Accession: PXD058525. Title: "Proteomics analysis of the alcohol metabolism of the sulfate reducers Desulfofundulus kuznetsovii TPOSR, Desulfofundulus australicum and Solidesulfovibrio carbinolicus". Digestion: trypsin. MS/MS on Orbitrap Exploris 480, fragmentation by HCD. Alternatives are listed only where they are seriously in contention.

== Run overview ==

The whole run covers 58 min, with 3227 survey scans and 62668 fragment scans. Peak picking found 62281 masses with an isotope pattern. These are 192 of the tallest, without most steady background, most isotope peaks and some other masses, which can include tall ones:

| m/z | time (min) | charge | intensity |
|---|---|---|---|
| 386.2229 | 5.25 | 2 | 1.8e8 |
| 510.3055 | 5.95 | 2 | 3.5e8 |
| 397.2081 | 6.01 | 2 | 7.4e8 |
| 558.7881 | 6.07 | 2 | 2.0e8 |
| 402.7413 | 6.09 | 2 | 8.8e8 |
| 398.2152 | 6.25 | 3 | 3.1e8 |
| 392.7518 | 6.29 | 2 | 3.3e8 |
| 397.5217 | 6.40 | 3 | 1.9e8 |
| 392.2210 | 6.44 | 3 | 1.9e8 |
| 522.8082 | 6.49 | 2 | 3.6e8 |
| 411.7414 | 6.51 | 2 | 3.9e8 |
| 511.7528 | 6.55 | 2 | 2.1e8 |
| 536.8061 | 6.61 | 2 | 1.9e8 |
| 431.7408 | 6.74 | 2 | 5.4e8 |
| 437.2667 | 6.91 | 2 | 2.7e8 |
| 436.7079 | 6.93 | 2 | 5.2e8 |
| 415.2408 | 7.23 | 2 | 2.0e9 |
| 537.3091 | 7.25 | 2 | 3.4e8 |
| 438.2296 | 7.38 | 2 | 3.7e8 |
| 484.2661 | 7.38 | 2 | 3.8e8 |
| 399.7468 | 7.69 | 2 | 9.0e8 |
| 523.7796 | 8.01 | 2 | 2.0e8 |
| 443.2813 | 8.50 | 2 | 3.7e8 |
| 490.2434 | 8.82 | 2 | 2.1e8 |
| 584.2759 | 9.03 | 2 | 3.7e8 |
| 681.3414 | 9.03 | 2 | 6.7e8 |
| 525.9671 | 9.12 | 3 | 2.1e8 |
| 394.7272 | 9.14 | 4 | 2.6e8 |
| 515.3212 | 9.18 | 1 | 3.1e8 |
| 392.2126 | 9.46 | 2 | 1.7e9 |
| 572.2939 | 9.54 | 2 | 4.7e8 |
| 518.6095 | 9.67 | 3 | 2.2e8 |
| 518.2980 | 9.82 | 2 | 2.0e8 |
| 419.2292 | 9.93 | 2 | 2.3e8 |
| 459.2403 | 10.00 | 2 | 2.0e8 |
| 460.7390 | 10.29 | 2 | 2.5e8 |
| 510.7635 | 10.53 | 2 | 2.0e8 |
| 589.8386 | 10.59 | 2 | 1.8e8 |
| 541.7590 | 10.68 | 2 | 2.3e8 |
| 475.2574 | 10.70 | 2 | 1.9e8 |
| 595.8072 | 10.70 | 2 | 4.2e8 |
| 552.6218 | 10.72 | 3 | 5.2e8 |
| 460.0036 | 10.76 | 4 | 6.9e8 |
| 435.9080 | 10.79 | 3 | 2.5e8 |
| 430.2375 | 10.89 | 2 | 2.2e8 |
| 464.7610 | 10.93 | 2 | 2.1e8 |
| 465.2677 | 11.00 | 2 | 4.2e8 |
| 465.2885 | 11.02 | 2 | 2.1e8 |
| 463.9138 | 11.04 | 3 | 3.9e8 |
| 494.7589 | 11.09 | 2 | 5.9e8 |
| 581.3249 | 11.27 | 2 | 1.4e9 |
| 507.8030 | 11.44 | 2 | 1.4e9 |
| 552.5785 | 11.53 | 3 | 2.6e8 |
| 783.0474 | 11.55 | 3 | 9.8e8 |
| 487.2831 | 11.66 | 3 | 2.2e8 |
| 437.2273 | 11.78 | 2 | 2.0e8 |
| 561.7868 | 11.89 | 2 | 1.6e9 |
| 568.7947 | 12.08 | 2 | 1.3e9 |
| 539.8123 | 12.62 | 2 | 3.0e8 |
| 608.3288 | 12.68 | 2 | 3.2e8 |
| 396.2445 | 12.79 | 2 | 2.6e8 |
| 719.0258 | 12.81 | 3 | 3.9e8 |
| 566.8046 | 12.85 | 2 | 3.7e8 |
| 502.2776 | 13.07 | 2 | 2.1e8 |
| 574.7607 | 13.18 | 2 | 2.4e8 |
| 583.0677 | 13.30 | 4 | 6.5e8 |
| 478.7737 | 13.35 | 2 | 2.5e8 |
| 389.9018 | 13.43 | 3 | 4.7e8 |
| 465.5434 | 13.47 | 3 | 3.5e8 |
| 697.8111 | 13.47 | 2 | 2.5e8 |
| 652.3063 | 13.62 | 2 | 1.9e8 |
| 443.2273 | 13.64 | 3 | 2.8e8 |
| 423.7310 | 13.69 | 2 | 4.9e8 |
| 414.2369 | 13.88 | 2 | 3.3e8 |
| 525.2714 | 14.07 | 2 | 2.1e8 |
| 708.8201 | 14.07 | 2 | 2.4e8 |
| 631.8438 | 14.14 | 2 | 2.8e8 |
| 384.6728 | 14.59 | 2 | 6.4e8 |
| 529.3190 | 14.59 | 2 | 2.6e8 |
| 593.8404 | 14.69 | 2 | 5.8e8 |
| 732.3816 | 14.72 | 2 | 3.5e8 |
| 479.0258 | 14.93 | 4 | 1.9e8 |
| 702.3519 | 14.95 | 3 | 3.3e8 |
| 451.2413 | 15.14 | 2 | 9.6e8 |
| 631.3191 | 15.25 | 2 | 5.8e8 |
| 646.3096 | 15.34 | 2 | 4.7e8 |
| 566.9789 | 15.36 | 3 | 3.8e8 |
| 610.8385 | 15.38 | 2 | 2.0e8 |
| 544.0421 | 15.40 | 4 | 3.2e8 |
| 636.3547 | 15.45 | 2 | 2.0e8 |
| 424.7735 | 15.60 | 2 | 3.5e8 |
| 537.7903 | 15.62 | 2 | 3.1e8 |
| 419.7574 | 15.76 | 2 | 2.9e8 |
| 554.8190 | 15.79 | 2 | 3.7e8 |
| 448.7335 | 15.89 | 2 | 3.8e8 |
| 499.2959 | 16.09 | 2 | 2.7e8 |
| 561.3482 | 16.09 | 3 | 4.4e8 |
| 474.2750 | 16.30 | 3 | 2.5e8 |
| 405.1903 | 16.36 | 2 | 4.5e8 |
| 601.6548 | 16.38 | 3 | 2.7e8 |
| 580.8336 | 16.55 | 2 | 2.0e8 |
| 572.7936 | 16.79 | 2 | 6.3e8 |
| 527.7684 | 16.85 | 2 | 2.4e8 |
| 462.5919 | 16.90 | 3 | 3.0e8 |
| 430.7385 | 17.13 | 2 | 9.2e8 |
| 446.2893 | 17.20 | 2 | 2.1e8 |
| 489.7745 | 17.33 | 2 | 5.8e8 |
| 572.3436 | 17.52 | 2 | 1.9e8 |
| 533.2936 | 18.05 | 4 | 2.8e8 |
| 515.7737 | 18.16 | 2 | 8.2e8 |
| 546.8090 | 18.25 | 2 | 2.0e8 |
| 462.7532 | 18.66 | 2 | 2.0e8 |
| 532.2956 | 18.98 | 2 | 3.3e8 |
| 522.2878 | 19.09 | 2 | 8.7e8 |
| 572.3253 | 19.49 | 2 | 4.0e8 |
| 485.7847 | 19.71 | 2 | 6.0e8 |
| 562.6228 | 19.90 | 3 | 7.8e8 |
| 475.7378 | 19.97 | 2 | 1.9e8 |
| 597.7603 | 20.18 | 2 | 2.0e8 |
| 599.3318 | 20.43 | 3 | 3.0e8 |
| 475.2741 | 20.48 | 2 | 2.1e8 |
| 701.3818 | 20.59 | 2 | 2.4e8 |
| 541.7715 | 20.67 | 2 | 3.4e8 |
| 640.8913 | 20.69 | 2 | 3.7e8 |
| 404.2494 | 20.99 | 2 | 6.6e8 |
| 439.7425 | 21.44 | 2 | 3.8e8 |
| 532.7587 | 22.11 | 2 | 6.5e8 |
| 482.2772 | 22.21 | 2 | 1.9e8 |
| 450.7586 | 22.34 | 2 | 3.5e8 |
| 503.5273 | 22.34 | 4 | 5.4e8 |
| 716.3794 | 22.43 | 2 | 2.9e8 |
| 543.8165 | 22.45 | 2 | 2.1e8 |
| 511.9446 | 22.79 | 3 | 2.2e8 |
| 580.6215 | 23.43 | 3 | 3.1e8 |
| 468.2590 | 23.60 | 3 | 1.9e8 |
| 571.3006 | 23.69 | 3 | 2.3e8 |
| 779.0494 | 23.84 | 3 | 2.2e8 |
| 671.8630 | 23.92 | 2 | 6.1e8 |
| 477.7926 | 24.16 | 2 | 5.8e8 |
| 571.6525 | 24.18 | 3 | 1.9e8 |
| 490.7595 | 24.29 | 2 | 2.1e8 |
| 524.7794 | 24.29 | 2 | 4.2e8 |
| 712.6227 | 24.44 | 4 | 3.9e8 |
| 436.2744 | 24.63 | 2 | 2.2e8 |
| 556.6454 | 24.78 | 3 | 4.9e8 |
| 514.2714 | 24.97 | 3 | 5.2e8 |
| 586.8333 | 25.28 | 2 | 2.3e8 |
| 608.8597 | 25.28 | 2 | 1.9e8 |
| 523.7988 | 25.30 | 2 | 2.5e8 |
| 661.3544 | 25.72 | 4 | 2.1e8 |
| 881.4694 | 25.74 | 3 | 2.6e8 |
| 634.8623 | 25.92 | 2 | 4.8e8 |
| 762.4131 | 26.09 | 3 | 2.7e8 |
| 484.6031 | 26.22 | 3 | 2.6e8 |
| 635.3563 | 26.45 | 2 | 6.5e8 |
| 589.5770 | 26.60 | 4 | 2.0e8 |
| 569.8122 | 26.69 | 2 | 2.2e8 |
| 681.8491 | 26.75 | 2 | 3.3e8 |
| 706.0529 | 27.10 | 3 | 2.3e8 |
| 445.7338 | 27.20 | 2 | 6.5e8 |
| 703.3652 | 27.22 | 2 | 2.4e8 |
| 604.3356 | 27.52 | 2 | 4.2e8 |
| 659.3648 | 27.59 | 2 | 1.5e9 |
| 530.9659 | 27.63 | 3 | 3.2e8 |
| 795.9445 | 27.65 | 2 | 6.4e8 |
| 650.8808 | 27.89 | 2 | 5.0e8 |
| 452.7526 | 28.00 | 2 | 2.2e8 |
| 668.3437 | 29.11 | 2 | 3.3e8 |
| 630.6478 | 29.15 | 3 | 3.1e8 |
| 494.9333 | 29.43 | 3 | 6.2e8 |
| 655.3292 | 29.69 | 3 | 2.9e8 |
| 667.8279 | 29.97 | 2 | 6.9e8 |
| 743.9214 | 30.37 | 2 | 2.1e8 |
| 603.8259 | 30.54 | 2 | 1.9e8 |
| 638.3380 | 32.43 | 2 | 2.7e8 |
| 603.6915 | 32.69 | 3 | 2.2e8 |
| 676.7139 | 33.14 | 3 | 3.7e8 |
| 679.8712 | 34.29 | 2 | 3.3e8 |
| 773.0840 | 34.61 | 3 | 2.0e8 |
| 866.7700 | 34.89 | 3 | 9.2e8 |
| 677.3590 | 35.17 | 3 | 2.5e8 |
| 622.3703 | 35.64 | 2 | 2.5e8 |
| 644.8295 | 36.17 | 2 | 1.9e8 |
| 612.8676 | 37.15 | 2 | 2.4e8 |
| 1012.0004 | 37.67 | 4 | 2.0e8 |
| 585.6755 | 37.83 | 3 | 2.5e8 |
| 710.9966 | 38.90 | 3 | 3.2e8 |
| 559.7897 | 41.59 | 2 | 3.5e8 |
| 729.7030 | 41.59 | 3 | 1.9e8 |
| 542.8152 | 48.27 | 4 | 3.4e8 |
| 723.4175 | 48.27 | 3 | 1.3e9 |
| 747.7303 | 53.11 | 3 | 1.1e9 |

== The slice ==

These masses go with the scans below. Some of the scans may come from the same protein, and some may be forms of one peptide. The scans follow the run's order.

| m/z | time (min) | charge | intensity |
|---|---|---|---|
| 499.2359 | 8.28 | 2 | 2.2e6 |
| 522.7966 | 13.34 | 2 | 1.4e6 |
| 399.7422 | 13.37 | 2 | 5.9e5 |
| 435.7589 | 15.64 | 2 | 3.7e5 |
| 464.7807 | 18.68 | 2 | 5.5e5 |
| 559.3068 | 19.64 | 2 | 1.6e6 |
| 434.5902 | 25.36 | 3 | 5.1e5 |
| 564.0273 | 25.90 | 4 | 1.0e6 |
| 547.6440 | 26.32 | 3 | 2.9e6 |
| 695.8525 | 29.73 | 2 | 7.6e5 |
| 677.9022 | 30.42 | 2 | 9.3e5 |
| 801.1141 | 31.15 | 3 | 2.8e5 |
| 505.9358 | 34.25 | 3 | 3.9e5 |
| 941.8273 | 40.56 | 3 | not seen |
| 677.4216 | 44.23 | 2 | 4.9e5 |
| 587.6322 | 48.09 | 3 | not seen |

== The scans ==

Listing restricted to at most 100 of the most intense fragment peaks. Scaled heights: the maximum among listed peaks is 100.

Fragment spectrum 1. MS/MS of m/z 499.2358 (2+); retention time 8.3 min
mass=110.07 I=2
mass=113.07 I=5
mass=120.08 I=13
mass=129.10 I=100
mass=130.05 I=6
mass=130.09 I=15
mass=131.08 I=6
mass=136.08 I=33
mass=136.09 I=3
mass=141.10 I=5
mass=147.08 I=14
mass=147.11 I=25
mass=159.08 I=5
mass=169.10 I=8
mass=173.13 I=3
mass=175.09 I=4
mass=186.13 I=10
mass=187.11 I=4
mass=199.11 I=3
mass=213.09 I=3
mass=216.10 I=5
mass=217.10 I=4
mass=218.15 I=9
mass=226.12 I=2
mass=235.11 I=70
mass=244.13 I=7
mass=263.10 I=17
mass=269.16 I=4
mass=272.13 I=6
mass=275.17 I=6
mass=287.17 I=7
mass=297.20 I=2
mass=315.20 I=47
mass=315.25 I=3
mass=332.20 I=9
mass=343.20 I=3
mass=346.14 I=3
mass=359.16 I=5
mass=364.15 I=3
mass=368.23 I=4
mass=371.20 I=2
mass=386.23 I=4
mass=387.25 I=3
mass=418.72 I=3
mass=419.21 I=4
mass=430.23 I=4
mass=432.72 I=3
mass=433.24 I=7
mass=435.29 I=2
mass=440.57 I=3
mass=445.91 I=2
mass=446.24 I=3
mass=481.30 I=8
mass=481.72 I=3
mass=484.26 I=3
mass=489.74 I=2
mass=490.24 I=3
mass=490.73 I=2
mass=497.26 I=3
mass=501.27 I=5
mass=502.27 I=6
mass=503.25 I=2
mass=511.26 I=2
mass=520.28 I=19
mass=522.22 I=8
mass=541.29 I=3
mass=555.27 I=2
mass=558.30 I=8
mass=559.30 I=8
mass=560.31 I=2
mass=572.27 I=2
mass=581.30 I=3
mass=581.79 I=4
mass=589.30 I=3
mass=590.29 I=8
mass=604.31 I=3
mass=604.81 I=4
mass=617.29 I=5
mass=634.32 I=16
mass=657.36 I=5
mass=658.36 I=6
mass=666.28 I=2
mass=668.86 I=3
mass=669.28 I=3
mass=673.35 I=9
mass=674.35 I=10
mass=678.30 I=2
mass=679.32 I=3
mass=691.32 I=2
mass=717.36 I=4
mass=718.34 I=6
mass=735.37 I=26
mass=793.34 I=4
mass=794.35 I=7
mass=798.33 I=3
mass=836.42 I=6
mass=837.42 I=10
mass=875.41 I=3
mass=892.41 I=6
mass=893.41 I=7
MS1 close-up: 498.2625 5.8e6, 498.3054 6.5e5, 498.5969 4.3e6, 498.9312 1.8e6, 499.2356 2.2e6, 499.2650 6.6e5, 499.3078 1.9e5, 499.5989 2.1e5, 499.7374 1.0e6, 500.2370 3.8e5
ID: DFTNSTGKQ (prob. 0.99)
Source protein: HTH cro/C1-type domain-containing protein (C3Y92_13965, A0A4P6HM34, Solidesulfovibrio carbinolicus)
Identified fragments: immonium F at 120.08; y1-NH3 at 130.05; y1 at 147.08; a2 at 235.11; b2 at 263.10; y2 at 275.17; y3 at 332.20; b3-H2O at 346.14; b3 at 364.15; y8-H2O++ at 432.72; y4 at 433.24; p-H2O++ at 490.24; p-NH3++ at 490.73; y5-H2O at 502.27; y5-NH3 at 503.25; y5 at 520.28; y6-NH3 at 617.29; y6 at 634.32; b6 at 666.28; y7-H2O at 717.36; y7-NH3 at 718.34; y7 at 735.37
Looks chimeric with: GTKVDGVYDKDPAK (3+), giving y1 at 147.11; b2 at 159.08; y2 at 218.15; y3 at 315.20; y4 at 430.23; b5 at 501.27; b7 at 657.36; y7 at 836.42

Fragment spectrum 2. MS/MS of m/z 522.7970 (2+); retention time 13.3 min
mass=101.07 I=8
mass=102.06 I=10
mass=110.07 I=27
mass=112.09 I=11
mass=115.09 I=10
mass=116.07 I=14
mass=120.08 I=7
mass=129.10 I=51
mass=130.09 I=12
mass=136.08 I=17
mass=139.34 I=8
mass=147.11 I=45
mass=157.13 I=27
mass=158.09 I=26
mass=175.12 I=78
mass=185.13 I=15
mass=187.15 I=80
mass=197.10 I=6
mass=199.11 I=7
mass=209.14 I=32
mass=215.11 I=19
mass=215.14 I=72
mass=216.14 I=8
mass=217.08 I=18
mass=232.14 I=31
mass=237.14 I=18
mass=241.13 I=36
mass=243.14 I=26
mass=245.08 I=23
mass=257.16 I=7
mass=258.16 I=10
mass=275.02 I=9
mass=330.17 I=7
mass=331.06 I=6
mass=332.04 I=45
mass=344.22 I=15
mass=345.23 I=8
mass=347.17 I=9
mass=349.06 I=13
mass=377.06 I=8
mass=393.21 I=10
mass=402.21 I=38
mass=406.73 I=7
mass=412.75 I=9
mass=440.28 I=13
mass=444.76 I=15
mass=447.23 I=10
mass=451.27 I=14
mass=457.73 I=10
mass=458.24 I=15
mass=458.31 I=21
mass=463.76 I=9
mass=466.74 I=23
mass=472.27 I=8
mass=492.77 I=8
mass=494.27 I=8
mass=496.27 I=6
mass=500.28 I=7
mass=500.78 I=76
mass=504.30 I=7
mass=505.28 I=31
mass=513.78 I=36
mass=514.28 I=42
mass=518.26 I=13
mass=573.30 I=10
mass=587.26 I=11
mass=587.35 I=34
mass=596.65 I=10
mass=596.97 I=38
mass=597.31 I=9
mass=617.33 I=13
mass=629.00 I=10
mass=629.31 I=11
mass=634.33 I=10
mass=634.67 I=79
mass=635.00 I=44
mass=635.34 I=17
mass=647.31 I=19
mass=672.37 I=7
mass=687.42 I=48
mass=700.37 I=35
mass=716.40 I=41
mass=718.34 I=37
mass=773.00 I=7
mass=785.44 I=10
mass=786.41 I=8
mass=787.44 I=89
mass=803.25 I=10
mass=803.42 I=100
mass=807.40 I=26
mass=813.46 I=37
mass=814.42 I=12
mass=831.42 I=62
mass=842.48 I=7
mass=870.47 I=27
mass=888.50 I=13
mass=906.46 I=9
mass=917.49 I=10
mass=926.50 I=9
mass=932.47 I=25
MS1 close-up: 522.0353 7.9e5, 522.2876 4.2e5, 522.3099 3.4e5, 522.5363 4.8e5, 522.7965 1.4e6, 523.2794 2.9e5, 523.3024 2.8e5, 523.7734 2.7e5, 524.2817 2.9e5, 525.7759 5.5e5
ID: TRAEELLGR (prob. 0.99)
Source protein: Uncharacterized protein (C3Y92_14280, A0A4P6HM78, Solidesulfovibrio carbinolicus)
Identified fragments: immonium E at 102.06; immonium R-NH3 at 112.09; y1-NH3 at 158.09; y1 at 175.12; y2-NH3 at 215.11; y2 at 232.14; b2-NH3 at 241.13; b2 at 258.16; y3 at 345.23; b4 at 458.24; y4 at 458.31; y8-NH3++ at 463.76; y8++ at 472.27; p-H2O++ at 513.78; p-NH3++ at 514.28; y5 at 587.35; b6 at 700.37; y6 at 716.40; y7 at 787.44; b7 at 813.46; a8 at 842.48; b8 at 870.47; y8-NH3 at 926.50

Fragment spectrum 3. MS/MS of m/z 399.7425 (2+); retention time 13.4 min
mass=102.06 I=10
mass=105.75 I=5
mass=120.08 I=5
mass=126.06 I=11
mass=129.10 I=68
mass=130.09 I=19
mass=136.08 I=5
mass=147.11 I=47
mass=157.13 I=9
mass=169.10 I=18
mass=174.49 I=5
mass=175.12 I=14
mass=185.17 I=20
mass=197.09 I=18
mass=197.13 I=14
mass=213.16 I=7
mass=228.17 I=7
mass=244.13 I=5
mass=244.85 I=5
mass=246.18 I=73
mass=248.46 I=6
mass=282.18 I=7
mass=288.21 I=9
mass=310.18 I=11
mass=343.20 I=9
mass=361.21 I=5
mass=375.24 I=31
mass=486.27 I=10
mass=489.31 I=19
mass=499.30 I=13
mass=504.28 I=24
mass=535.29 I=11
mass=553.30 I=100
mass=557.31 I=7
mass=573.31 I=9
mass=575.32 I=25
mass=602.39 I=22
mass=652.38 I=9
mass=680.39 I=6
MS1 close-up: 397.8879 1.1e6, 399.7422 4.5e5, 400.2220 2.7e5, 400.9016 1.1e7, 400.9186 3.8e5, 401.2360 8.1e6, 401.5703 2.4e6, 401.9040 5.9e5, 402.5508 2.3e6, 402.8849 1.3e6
ID: no peptide assigned

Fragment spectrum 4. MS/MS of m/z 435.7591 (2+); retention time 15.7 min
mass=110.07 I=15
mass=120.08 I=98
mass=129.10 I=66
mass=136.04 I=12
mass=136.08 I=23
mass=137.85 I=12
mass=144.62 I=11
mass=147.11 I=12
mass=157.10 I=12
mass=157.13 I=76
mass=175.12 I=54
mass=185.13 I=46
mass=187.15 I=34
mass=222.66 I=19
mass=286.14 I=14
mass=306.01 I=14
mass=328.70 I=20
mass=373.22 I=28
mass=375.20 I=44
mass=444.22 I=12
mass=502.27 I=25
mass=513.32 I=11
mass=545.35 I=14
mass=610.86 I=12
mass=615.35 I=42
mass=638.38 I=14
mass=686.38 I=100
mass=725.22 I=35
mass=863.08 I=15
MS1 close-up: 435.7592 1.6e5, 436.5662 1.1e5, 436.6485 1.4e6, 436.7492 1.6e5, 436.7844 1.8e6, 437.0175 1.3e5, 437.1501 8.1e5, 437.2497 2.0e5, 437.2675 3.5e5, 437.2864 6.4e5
ID: ALALEPTR (prob. 0.99)
Source protein: Peptidase C39 (C3Y92_18845, A0A4P6HPG2, Solidesulfovibrio carbinolicus)
Identified fragments: a2 at 157.13; y1 at 175.12; b2 at 185.13; y3 at 373.22; y4 at 502.27; y5 at 615.35; y6 at 686.38

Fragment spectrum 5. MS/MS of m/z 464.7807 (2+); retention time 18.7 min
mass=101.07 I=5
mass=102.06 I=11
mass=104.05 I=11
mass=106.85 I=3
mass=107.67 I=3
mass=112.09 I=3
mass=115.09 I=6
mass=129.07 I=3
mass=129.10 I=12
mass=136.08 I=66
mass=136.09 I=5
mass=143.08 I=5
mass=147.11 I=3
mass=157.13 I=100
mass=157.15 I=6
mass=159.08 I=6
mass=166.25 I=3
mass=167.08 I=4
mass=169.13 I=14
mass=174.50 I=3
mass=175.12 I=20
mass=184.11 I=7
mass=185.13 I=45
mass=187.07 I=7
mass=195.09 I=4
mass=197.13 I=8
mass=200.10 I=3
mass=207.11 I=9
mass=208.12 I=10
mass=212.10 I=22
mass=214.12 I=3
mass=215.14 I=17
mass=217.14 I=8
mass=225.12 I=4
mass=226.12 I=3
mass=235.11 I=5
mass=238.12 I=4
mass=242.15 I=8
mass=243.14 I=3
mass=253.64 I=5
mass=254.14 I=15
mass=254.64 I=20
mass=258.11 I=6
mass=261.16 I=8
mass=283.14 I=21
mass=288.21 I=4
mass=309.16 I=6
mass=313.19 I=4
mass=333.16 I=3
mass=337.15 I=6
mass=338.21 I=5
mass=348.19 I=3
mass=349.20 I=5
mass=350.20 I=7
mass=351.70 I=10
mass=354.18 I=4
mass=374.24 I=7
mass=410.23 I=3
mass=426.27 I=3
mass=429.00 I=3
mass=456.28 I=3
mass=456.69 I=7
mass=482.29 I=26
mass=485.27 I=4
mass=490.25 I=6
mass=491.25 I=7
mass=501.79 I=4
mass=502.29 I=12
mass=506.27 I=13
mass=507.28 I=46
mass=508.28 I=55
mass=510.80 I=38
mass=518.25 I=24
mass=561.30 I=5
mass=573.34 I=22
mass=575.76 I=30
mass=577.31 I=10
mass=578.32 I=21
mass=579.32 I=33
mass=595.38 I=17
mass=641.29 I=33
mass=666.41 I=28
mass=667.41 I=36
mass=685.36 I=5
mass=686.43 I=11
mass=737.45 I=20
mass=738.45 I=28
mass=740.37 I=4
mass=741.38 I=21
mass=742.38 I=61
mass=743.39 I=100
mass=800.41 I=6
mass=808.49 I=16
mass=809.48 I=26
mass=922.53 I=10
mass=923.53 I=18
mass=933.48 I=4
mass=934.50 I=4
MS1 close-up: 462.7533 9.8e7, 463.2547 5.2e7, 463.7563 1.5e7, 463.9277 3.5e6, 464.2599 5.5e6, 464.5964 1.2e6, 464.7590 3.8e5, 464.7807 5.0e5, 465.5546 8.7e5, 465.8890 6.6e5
ID: ELLAQINK (prob. 0.85)
Source protein: HTH cro/C1-type domain-containing protein (C3Y92_13965, A0A4P6HM34, Solidesulfovibrio carbinolicus)
Identified fragments: immonium Q at 101.07; a1 at 102.06; y1-H2O at 129.10; y1 at 147.11; a2 at 215.14; b2-H2O at 225.12; b2 at 243.14; y2 at 261.16; b3-H2O at 338.21; y3 at 374.24; y4-NH3 at 485.27; y5 at 573.34; y6 at 686.43
Looks chimeric with: LAGEPNAAAIGHLR (3+), giving y1 at 175.12; b2 at 185.13; b3 at 242.15; y2 at 288.21; y4 at 482.29; y5 at 595.38; y6 at 666.41; y7 at 737.45; y8 at 808.49; y9 at 922.53

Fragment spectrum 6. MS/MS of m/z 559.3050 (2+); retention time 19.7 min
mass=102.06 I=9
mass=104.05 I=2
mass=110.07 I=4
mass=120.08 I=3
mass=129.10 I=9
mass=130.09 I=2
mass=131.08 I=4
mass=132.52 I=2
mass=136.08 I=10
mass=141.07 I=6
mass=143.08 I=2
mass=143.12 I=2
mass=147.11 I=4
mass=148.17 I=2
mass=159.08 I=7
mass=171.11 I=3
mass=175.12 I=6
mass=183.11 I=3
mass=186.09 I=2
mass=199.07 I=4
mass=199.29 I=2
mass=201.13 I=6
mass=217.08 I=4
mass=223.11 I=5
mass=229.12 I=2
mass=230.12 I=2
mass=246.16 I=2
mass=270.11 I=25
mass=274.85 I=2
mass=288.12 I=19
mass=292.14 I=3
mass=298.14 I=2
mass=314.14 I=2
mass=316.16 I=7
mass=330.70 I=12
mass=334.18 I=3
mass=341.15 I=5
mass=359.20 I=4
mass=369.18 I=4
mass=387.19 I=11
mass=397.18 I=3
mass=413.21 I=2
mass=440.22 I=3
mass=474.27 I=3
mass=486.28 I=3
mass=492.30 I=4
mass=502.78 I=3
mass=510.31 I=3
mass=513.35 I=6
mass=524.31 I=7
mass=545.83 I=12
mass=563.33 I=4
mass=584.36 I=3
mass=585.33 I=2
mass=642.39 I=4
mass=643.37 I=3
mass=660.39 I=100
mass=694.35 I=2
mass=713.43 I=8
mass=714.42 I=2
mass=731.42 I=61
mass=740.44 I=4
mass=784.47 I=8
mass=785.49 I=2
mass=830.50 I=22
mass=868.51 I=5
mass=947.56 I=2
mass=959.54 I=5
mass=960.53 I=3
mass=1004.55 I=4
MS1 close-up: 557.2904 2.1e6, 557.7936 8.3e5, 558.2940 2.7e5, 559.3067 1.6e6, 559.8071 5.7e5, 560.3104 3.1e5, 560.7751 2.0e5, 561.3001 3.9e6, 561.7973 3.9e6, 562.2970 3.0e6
ID: ASEVAPAFVAR (prob. 0.99)
Source protein: Glycosyltransferase (C3Y92_19955, A0A4P6HTP5, Solidesulfovibrio carbinolicus)
Identified fragments: immonium E at 102.06; immonium F at 120.08; a2 at 131.08; b2-H2O at 141.07; internal VA-CO at 143.12; b2 at 159.08; internal VA at 171.11; y1 at 175.12; internal SE-H2O at 199.07; internal EV-CO at 201.13; internal SE at 217.08; internal EV at 229.12; y2 at 246.16; b3-H2O at 270.11; b3 at 288.12; y6++ at 330.70; b4-H2O at 369.18; b4 at 387.19; b5-H2O at 440.22; internal PAFVA at 486.28; y4 at 492.30; y5 at 563.33; y6-NH3 at 643.37; y6 at 660.39; y7 at 731.42; y8 at 830.50; y9 at 959.54

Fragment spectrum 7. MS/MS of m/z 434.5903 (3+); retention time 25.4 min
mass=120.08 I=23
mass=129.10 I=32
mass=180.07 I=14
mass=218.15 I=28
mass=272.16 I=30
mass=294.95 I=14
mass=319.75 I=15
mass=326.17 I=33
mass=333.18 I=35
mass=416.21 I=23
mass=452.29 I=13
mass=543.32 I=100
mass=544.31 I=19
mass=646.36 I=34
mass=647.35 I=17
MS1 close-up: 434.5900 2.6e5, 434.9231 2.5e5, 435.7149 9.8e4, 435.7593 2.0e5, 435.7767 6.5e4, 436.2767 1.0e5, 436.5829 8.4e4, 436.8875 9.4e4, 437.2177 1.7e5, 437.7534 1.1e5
ID: IKDAFAIPIDAK (prob. 0.90)
Source protein: HTH cro/C1-type domain-containing protein (C3Y92_13965, A0A4P6HM34, Solidesulfovibrio carbinolicus)
Identified fragments: immonium F at 120.08; y1-H2O at 129.10; y2 at 218.15; y5++ at 272.16; internal PID at 326.17; y3 at 333.18; y5 at 543.32; b6 at 646.36

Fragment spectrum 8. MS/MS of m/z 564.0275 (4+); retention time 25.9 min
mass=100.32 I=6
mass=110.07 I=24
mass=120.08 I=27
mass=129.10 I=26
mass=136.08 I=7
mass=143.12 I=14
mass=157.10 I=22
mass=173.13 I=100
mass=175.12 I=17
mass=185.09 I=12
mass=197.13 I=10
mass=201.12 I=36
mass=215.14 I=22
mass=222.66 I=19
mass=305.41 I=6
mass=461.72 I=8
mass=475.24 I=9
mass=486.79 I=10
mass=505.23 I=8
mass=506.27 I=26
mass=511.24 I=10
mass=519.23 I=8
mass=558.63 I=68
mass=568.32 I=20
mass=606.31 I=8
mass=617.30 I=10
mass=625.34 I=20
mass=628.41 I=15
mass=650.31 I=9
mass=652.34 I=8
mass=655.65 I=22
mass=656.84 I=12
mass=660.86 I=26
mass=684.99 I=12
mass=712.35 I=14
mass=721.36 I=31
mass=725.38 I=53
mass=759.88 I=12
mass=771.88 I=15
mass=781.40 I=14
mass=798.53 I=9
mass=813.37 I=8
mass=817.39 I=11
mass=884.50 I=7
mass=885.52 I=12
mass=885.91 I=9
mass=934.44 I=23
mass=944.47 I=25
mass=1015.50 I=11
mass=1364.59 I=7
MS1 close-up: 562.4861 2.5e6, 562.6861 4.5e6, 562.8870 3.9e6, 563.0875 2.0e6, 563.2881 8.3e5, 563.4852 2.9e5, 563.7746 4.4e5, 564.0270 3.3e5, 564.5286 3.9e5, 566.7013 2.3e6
ID: SLSPPHFGYNHAYFQPAYR with an M+1 precursor (prob. 0.99)
Source protein: Glycosyltransferase (C3Y92_19955, A0A4P6HTP5, Solidesulfovibrio carbinolicus)
Identified fragments: immonium H at 110.07; immonium F at 120.08; immonium Y at 136.08; a2 at 173.13; y1 at 175.12; b2 at 201.12; y4 at 506.27; y16+++ at 655.65; y6 at 781.40; y13++ at 817.39; y14++ at 885.91; y15++ at 934.44; y7 at 944.47; y8 at 1015.50

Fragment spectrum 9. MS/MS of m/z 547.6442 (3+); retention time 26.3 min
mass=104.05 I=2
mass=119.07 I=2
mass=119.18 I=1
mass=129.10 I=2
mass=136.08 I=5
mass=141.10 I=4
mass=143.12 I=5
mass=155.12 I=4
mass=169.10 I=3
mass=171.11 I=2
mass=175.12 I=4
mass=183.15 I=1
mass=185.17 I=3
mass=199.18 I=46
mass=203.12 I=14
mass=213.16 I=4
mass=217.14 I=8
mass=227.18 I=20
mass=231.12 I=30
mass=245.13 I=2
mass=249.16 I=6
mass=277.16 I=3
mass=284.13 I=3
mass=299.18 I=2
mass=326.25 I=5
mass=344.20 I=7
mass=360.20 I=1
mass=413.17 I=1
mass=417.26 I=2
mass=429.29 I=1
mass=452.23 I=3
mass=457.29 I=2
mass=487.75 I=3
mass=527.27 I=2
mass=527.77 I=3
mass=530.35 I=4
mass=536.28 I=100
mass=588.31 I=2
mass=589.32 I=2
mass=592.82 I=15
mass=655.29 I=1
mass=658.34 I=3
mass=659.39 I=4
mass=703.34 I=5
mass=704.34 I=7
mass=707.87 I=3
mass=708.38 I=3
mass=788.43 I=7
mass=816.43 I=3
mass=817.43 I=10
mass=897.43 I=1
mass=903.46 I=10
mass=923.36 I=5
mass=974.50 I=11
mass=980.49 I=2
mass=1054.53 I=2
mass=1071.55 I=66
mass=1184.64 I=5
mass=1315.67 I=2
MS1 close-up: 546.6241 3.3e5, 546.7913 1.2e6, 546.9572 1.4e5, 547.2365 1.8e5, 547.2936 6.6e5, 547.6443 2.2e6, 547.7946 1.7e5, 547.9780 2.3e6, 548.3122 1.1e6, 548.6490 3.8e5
ID: IIVMIPADEELNKR (prob. 0.99)
Source protein: HTH cro/C1-type domain-containing protein (C3Y92_13965, A0A4P6HM34, Solidesulfovibrio carbinolicus)
Identified fragments: immonium M at 104.05; internal PA-CO at 141.10; internal PA at 169.10; y1 at 175.12; internal IV-CO at 185.17; a2 at 199.18; internal VM-CO at 203.12; internal IV at 213.16; internal MI-CO at 217.14; b2 at 227.18; internal VM at 231.12; internal MI at 245.13; internal PAD at 284.13; b3 at 326.25; internal IVM at 344.20; internal PADE at 413.17; y3 at 417.26; a4 at 429.29; y7++ at 452.23; b4 at 457.29; y8++ at 487.75; y9-H2O++ at 527.27; y9-NH3++ at 527.77; y9++ at 536.28; y10++ at 592.82; internal PADEEL at 655.29; y11++ at 658.34; y5 at 659.39; y6 at 788.43; y7 at 903.46; y8 at 974.50; y9 at 1071.55; y10 at 1184.64; y11 at 1315.67
Looks chimeric with: LYIDLDNAR (2+), giving b2 at 277.16; y3 at 360.20; y5 at 588.31; y6 at 703.34; y7 at 816.43

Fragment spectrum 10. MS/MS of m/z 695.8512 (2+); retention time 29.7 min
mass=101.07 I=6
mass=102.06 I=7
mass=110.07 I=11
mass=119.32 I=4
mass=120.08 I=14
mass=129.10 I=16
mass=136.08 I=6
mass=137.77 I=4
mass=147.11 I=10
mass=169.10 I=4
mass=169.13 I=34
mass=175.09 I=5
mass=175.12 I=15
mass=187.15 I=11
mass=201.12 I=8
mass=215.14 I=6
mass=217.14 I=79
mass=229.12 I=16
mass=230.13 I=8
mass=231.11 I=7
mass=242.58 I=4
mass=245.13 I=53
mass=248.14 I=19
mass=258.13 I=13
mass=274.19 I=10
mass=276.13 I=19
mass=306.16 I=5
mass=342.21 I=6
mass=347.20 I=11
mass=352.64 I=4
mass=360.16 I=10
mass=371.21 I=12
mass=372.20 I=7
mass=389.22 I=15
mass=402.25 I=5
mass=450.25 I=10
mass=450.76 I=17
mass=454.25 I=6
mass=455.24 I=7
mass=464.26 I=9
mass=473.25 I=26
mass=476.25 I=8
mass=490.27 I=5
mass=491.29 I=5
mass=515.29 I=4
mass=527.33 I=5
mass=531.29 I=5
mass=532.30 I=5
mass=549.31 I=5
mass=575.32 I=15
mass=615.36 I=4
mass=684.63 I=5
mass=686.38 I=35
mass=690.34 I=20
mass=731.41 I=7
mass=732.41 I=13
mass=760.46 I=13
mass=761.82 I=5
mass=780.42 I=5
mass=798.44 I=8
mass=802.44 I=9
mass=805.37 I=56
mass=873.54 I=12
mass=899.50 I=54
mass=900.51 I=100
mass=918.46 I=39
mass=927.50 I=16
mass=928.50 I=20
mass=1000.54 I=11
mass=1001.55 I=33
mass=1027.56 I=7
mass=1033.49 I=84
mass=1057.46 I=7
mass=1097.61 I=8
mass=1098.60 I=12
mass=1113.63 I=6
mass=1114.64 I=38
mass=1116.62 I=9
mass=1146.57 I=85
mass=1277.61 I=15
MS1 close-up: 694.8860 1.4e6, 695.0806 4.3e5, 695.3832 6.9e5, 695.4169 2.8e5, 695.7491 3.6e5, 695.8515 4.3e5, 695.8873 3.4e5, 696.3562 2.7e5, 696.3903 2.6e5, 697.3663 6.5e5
ID: IMIDIDDVETAR (prob. 0.99)
Source protein: HTH cro/C1-type domain-containing protein (C3Y92_13965, A0A4P6HM34, Solidesulfovibrio carbinolicus)
Identified fragments: immonium E at 102.06; y1 at 175.12; a2 at 217.14; b2 at 245.13; internal IDI at 342.21; y3 at 347.20; internal MID at 360.16; b4-H2O at 455.24; b4 at 473.25; y4 at 476.25; y5 at 575.32; y6 at 690.34; y7 at 805.37; y8 at 918.46; y9 at 1033.49; y10 at 1146.57; y11 at 1277.61
Looks chimeric with: QFLTPASIEAGVR (2+), giving y2 at 274.19; b2 at 276.13; b3 at 389.22; y4 at 402.25; b4 at 490.27; y5 at 531.29; y7 at 731.41; y8 at 802.44; y9 at 899.50; y10 at 1000.54; y11 at 1113.63

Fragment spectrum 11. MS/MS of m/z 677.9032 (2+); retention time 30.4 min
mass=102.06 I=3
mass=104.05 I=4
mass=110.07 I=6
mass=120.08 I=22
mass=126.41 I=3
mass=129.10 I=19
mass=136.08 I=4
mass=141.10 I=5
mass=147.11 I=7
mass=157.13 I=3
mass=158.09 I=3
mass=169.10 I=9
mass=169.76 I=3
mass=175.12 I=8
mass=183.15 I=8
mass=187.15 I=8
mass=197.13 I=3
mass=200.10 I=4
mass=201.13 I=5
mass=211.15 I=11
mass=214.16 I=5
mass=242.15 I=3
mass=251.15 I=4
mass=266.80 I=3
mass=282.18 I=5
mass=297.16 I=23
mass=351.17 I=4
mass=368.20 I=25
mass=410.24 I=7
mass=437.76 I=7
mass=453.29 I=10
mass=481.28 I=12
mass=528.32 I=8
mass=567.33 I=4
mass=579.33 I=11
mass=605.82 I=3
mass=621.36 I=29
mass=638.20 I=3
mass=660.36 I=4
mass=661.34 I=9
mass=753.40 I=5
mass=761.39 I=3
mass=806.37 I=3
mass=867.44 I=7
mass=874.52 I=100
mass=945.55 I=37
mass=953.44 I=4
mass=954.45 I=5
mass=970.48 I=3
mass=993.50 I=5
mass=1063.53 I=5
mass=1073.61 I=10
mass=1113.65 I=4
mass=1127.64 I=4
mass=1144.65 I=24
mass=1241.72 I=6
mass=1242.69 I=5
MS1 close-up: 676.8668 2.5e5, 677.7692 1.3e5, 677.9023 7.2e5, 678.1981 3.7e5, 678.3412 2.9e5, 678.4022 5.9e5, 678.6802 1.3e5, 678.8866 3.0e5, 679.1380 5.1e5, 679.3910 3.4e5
ID: IPAQAPVVGSIFR (prob. 0.99)
Source protein: Glycosyltransferase (C3Y92_19955, A0A4P6HTP5, Solidesulfovibrio carbinolicus)
Identified fragments: immonium F at 120.08; internal PA-CO at 141.10; y1-NH3 at 158.09; internal PA at 169.10; y1 at 175.12; a2 at 183.15; internal PV at 197.13; internal AQ at 200.10; internal SI at 201.13; b2 at 211.15; b3 at 282.18; internal PAQ at 297.16; internal PAQA at 368.20; b4 at 410.24; y8++ at 437.76; a5 at 453.29; b5 at 481.28; y5 at 579.33; y12++ at 621.36; y8 at 874.52; y9 at 945.55; y10 at 1073.61; y11-NH3 at 1127.64; y11 at 1144.65

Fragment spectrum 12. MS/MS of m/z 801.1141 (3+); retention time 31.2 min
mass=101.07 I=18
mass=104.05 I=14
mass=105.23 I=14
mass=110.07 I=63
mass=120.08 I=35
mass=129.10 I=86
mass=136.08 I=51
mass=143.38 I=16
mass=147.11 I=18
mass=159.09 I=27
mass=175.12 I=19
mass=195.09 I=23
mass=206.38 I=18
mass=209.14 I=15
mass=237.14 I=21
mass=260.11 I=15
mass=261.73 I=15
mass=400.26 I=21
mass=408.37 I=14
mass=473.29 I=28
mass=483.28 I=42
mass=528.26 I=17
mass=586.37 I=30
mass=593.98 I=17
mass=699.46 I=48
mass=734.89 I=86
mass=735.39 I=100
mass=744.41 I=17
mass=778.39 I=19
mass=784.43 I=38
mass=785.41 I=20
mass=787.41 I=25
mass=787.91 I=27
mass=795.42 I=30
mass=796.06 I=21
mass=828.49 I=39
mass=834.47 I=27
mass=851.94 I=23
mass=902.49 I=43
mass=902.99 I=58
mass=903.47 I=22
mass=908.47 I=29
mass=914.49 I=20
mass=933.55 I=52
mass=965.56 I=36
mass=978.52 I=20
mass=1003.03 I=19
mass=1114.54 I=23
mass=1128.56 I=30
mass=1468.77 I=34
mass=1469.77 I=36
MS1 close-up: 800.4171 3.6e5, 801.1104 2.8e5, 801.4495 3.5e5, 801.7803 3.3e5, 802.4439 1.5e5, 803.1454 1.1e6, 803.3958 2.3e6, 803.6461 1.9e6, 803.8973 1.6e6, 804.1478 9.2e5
ID: VAVQSLHVVPGGEYHELLAGLGR (prob. 0.90)
Source protein: Sirohydrochlorin cobaltochelatase (C3Y92_00325, A0A4P6HL26, Solidesulfovibrio carbinolicus)
Identified fragments: immonium Q at 101.07; immonium H at 110.07; immonium Y at 136.08; y1 at 175.12; y5 at 473.29; y9++ at 483.28; y6 at 586.37; y7 at 699.46; y14++ at 734.89; y14++ isotope at 735.39; y21+++ at 744.41; b15-H2O++ at 778.39; y15++ at 784.43; b15++ at 787.41; b15++ isotope at 787.91; p-NH3+++ at 795.42; y8 at 828.49; b8 at 834.47; b16++ at 851.94; y17++ at 902.49; y17++ isotope at 902.99; b17++ at 908.47; b9 at 933.55; y9 at 965.56; y14 at 1468.77; y14 isotope at 1469.77

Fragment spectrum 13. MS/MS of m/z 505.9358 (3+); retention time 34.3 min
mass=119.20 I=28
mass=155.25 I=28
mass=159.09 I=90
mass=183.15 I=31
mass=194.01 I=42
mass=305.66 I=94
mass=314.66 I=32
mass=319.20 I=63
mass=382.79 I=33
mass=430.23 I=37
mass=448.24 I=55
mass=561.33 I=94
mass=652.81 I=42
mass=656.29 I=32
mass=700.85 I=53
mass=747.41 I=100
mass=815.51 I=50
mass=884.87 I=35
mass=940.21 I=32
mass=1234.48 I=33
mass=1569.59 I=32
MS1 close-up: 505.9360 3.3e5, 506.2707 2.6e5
ID: EKDPWLWLETAK (prob. 0.90)
Source protein: Glycosyltransferase (C3Y92_19955, A0A4P6HTP5, Solidesulfovibrio carbinolicus)
Identified fragments: immonium W at 159.09; y3 at 319.20; y4-H2O at 430.23; y4 at 448.24; y5 at 561.33; y6 at 747.41

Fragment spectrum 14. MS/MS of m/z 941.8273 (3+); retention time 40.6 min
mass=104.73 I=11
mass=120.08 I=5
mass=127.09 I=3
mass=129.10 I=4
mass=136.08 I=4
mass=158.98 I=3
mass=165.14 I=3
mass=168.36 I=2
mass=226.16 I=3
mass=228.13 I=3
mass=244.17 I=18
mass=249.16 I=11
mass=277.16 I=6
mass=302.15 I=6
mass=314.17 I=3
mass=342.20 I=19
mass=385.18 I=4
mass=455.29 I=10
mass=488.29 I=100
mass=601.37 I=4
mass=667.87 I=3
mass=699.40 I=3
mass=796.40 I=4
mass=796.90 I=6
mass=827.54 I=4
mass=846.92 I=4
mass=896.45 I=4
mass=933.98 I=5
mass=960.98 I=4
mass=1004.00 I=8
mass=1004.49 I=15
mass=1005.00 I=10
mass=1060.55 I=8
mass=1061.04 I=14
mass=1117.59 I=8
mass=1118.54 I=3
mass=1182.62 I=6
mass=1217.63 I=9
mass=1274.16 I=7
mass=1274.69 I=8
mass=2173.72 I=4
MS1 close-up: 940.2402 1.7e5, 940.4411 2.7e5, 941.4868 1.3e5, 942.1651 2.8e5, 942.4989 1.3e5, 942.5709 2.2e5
ID: YILAELLSQ[Deamidated]VTPENRHDAIDWGGPK (prob. 0.85)
Source protein: AbrB/MazE/SpoVT family DNA-binding domain-containing protein (C3Y92_20665, A0A4P6HQT3, Solidesulfovibrio carbinolicus)
Identified fragments: y1-H2O at 129.10; immonium Y at 136.08; y2-H2O at 226.16; y2 at 244.17; a2 at 249.16; b2 at 277.16; y14++ at 796.40; y14++ isotope at 796.90; y15++ at 846.92; y16++ at 896.45; y17++ at 960.98; y18++ at 1004.49; y19++ at 1061.04; y20++ at 1117.59; y22++ at 1217.63; y23++ at 1274.16

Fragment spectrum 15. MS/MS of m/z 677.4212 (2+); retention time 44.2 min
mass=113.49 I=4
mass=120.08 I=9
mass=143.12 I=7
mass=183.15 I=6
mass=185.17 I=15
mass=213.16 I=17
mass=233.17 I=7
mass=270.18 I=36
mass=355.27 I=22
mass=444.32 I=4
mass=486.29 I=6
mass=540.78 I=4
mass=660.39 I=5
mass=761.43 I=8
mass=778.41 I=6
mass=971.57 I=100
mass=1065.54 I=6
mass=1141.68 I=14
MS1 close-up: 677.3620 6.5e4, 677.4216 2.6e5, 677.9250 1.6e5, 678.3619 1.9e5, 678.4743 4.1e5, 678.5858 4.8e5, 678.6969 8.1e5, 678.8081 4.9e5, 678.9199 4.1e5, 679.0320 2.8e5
ID: LVGIPLTVLSWR (prob. 0.90)
Source protein: Glycosyltransferase (C3Y92_19955, A0A4P6HTP5, Solidesulfovibrio carbinolicus)
Identified fragments: a2 at 185.17; b2 at 213.16; b3 at 270.18; y8++ at 486.29; y5 at 660.39; y6 at 761.43; y8 at 971.57; y10 at 1141.68

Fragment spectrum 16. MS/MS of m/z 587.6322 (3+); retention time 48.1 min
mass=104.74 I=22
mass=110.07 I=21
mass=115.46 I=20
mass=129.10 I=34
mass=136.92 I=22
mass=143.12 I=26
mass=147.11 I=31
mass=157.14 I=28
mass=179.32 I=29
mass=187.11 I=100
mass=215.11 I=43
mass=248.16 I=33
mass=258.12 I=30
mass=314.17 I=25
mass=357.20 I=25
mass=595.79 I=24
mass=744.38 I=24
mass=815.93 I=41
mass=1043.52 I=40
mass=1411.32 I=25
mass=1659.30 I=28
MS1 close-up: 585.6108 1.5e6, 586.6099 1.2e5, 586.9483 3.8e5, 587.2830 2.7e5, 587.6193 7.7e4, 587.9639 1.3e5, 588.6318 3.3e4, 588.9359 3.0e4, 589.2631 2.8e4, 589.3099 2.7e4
ID: DVVAWFSNFFGKDTK (prob. 0.90)
Source protein: HTH cro/C1-type domain-containing protein (C3Y92_13965, A0A4P6HM34, Solidesulfovibrio carbinolicus)
Identified fragments: y1-H2O at 129.10; y1 at 147.11; a2 at 187.11; b2 at 215.11; y2 at 248.16; internal AW at 258.12; b3 at 314.17; y10++ at 595.79; y9 at 1043.52

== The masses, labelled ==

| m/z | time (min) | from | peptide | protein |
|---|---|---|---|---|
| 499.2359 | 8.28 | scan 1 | DFTNSTGKQ | HTH cro/C1-type domain-containing protein (A0A4P6HM34) |
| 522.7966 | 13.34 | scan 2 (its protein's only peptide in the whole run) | TRAEELLGR | Uncharacterized protein (A0A4P6HM78) (rests on one peptide) |
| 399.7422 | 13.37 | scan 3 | unlabelled | - |
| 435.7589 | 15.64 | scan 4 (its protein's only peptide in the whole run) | ALALEPTR | Peptidase C39 (A0A4P6HPG2) (rests on one peptide) |
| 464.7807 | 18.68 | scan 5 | ELLAQINK | HTH cro/C1-type domain-containing protein (A0A4P6HM34) |
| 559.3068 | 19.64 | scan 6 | ASEVAPAFVAR | Glycosyltransferase (A0A4P6HTP5) |
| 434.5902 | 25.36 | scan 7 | IKDAFAIPIDAK | HTH cro/C1-type domain-containing protein (A0A4P6HM34) |
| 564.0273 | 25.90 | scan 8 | SLSPPHFGYNHAYFQPAYR with an M+1 precursor | Glycosyltransferase (A0A4P6HTP5) |
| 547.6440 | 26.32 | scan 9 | IIVMIPADEELNKR | HTH cro/C1-type domain-containing protein (A0A4P6HM34) |
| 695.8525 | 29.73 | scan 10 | IMIDIDDVETAR | HTH cro/C1-type domain-containing protein (A0A4P6HM34) |
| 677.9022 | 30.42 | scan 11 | IPAQAPVVGSIFR | Glycosyltransferase (A0A4P6HTP5) |
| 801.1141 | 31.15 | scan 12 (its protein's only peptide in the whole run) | VAVQSLHVVPGGEYHELLAGLGR | Sirohydrochlorin cobaltochelatase (A0A4P6HL26) (rests on one peptide) |
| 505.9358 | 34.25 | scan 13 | EKDPWLWLETAK | Glycosyltransferase (A0A4P6HTP5) |
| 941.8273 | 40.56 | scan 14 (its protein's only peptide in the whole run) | YILAELLSQ[Deamidated]VTPENRHDAIDWGGPK | AbrB/MazE/SpoVT family DNA-binding domain-containing protein (A0A4P6HQT3) (rests on one peptide) |
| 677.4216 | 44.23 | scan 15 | LVGIPLTVLSWR | Glycosyltransferase (A0A4P6HTP5) |
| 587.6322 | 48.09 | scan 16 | DVVAWFSNFFGKDTK | HTH cro/C1-type domain-containing protein (A0A4P6HM34) |

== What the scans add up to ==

- Scans 1, 5, 7, 9, 10 and 16: 6 peptides of HTH cro/C1-type domain-containing protein (C3Y92_13965, A0A4P6HM34, Solidesulfovibrio carbinolicus). These scans cover residues 79-90, 114-121, 146-157, 194-207, 223-237 and 262-270 of its 270 residues.
- Scans 6, 8, 11, 13 and 15: 5 peptides of Glycosyltransferase (C3Y92_19955, A0A4P6HTP5, Solidesulfovibrio carbinolicus). These scans cover residues 164-194, 255-267, 271-282 and 406-416 of its 441 residues.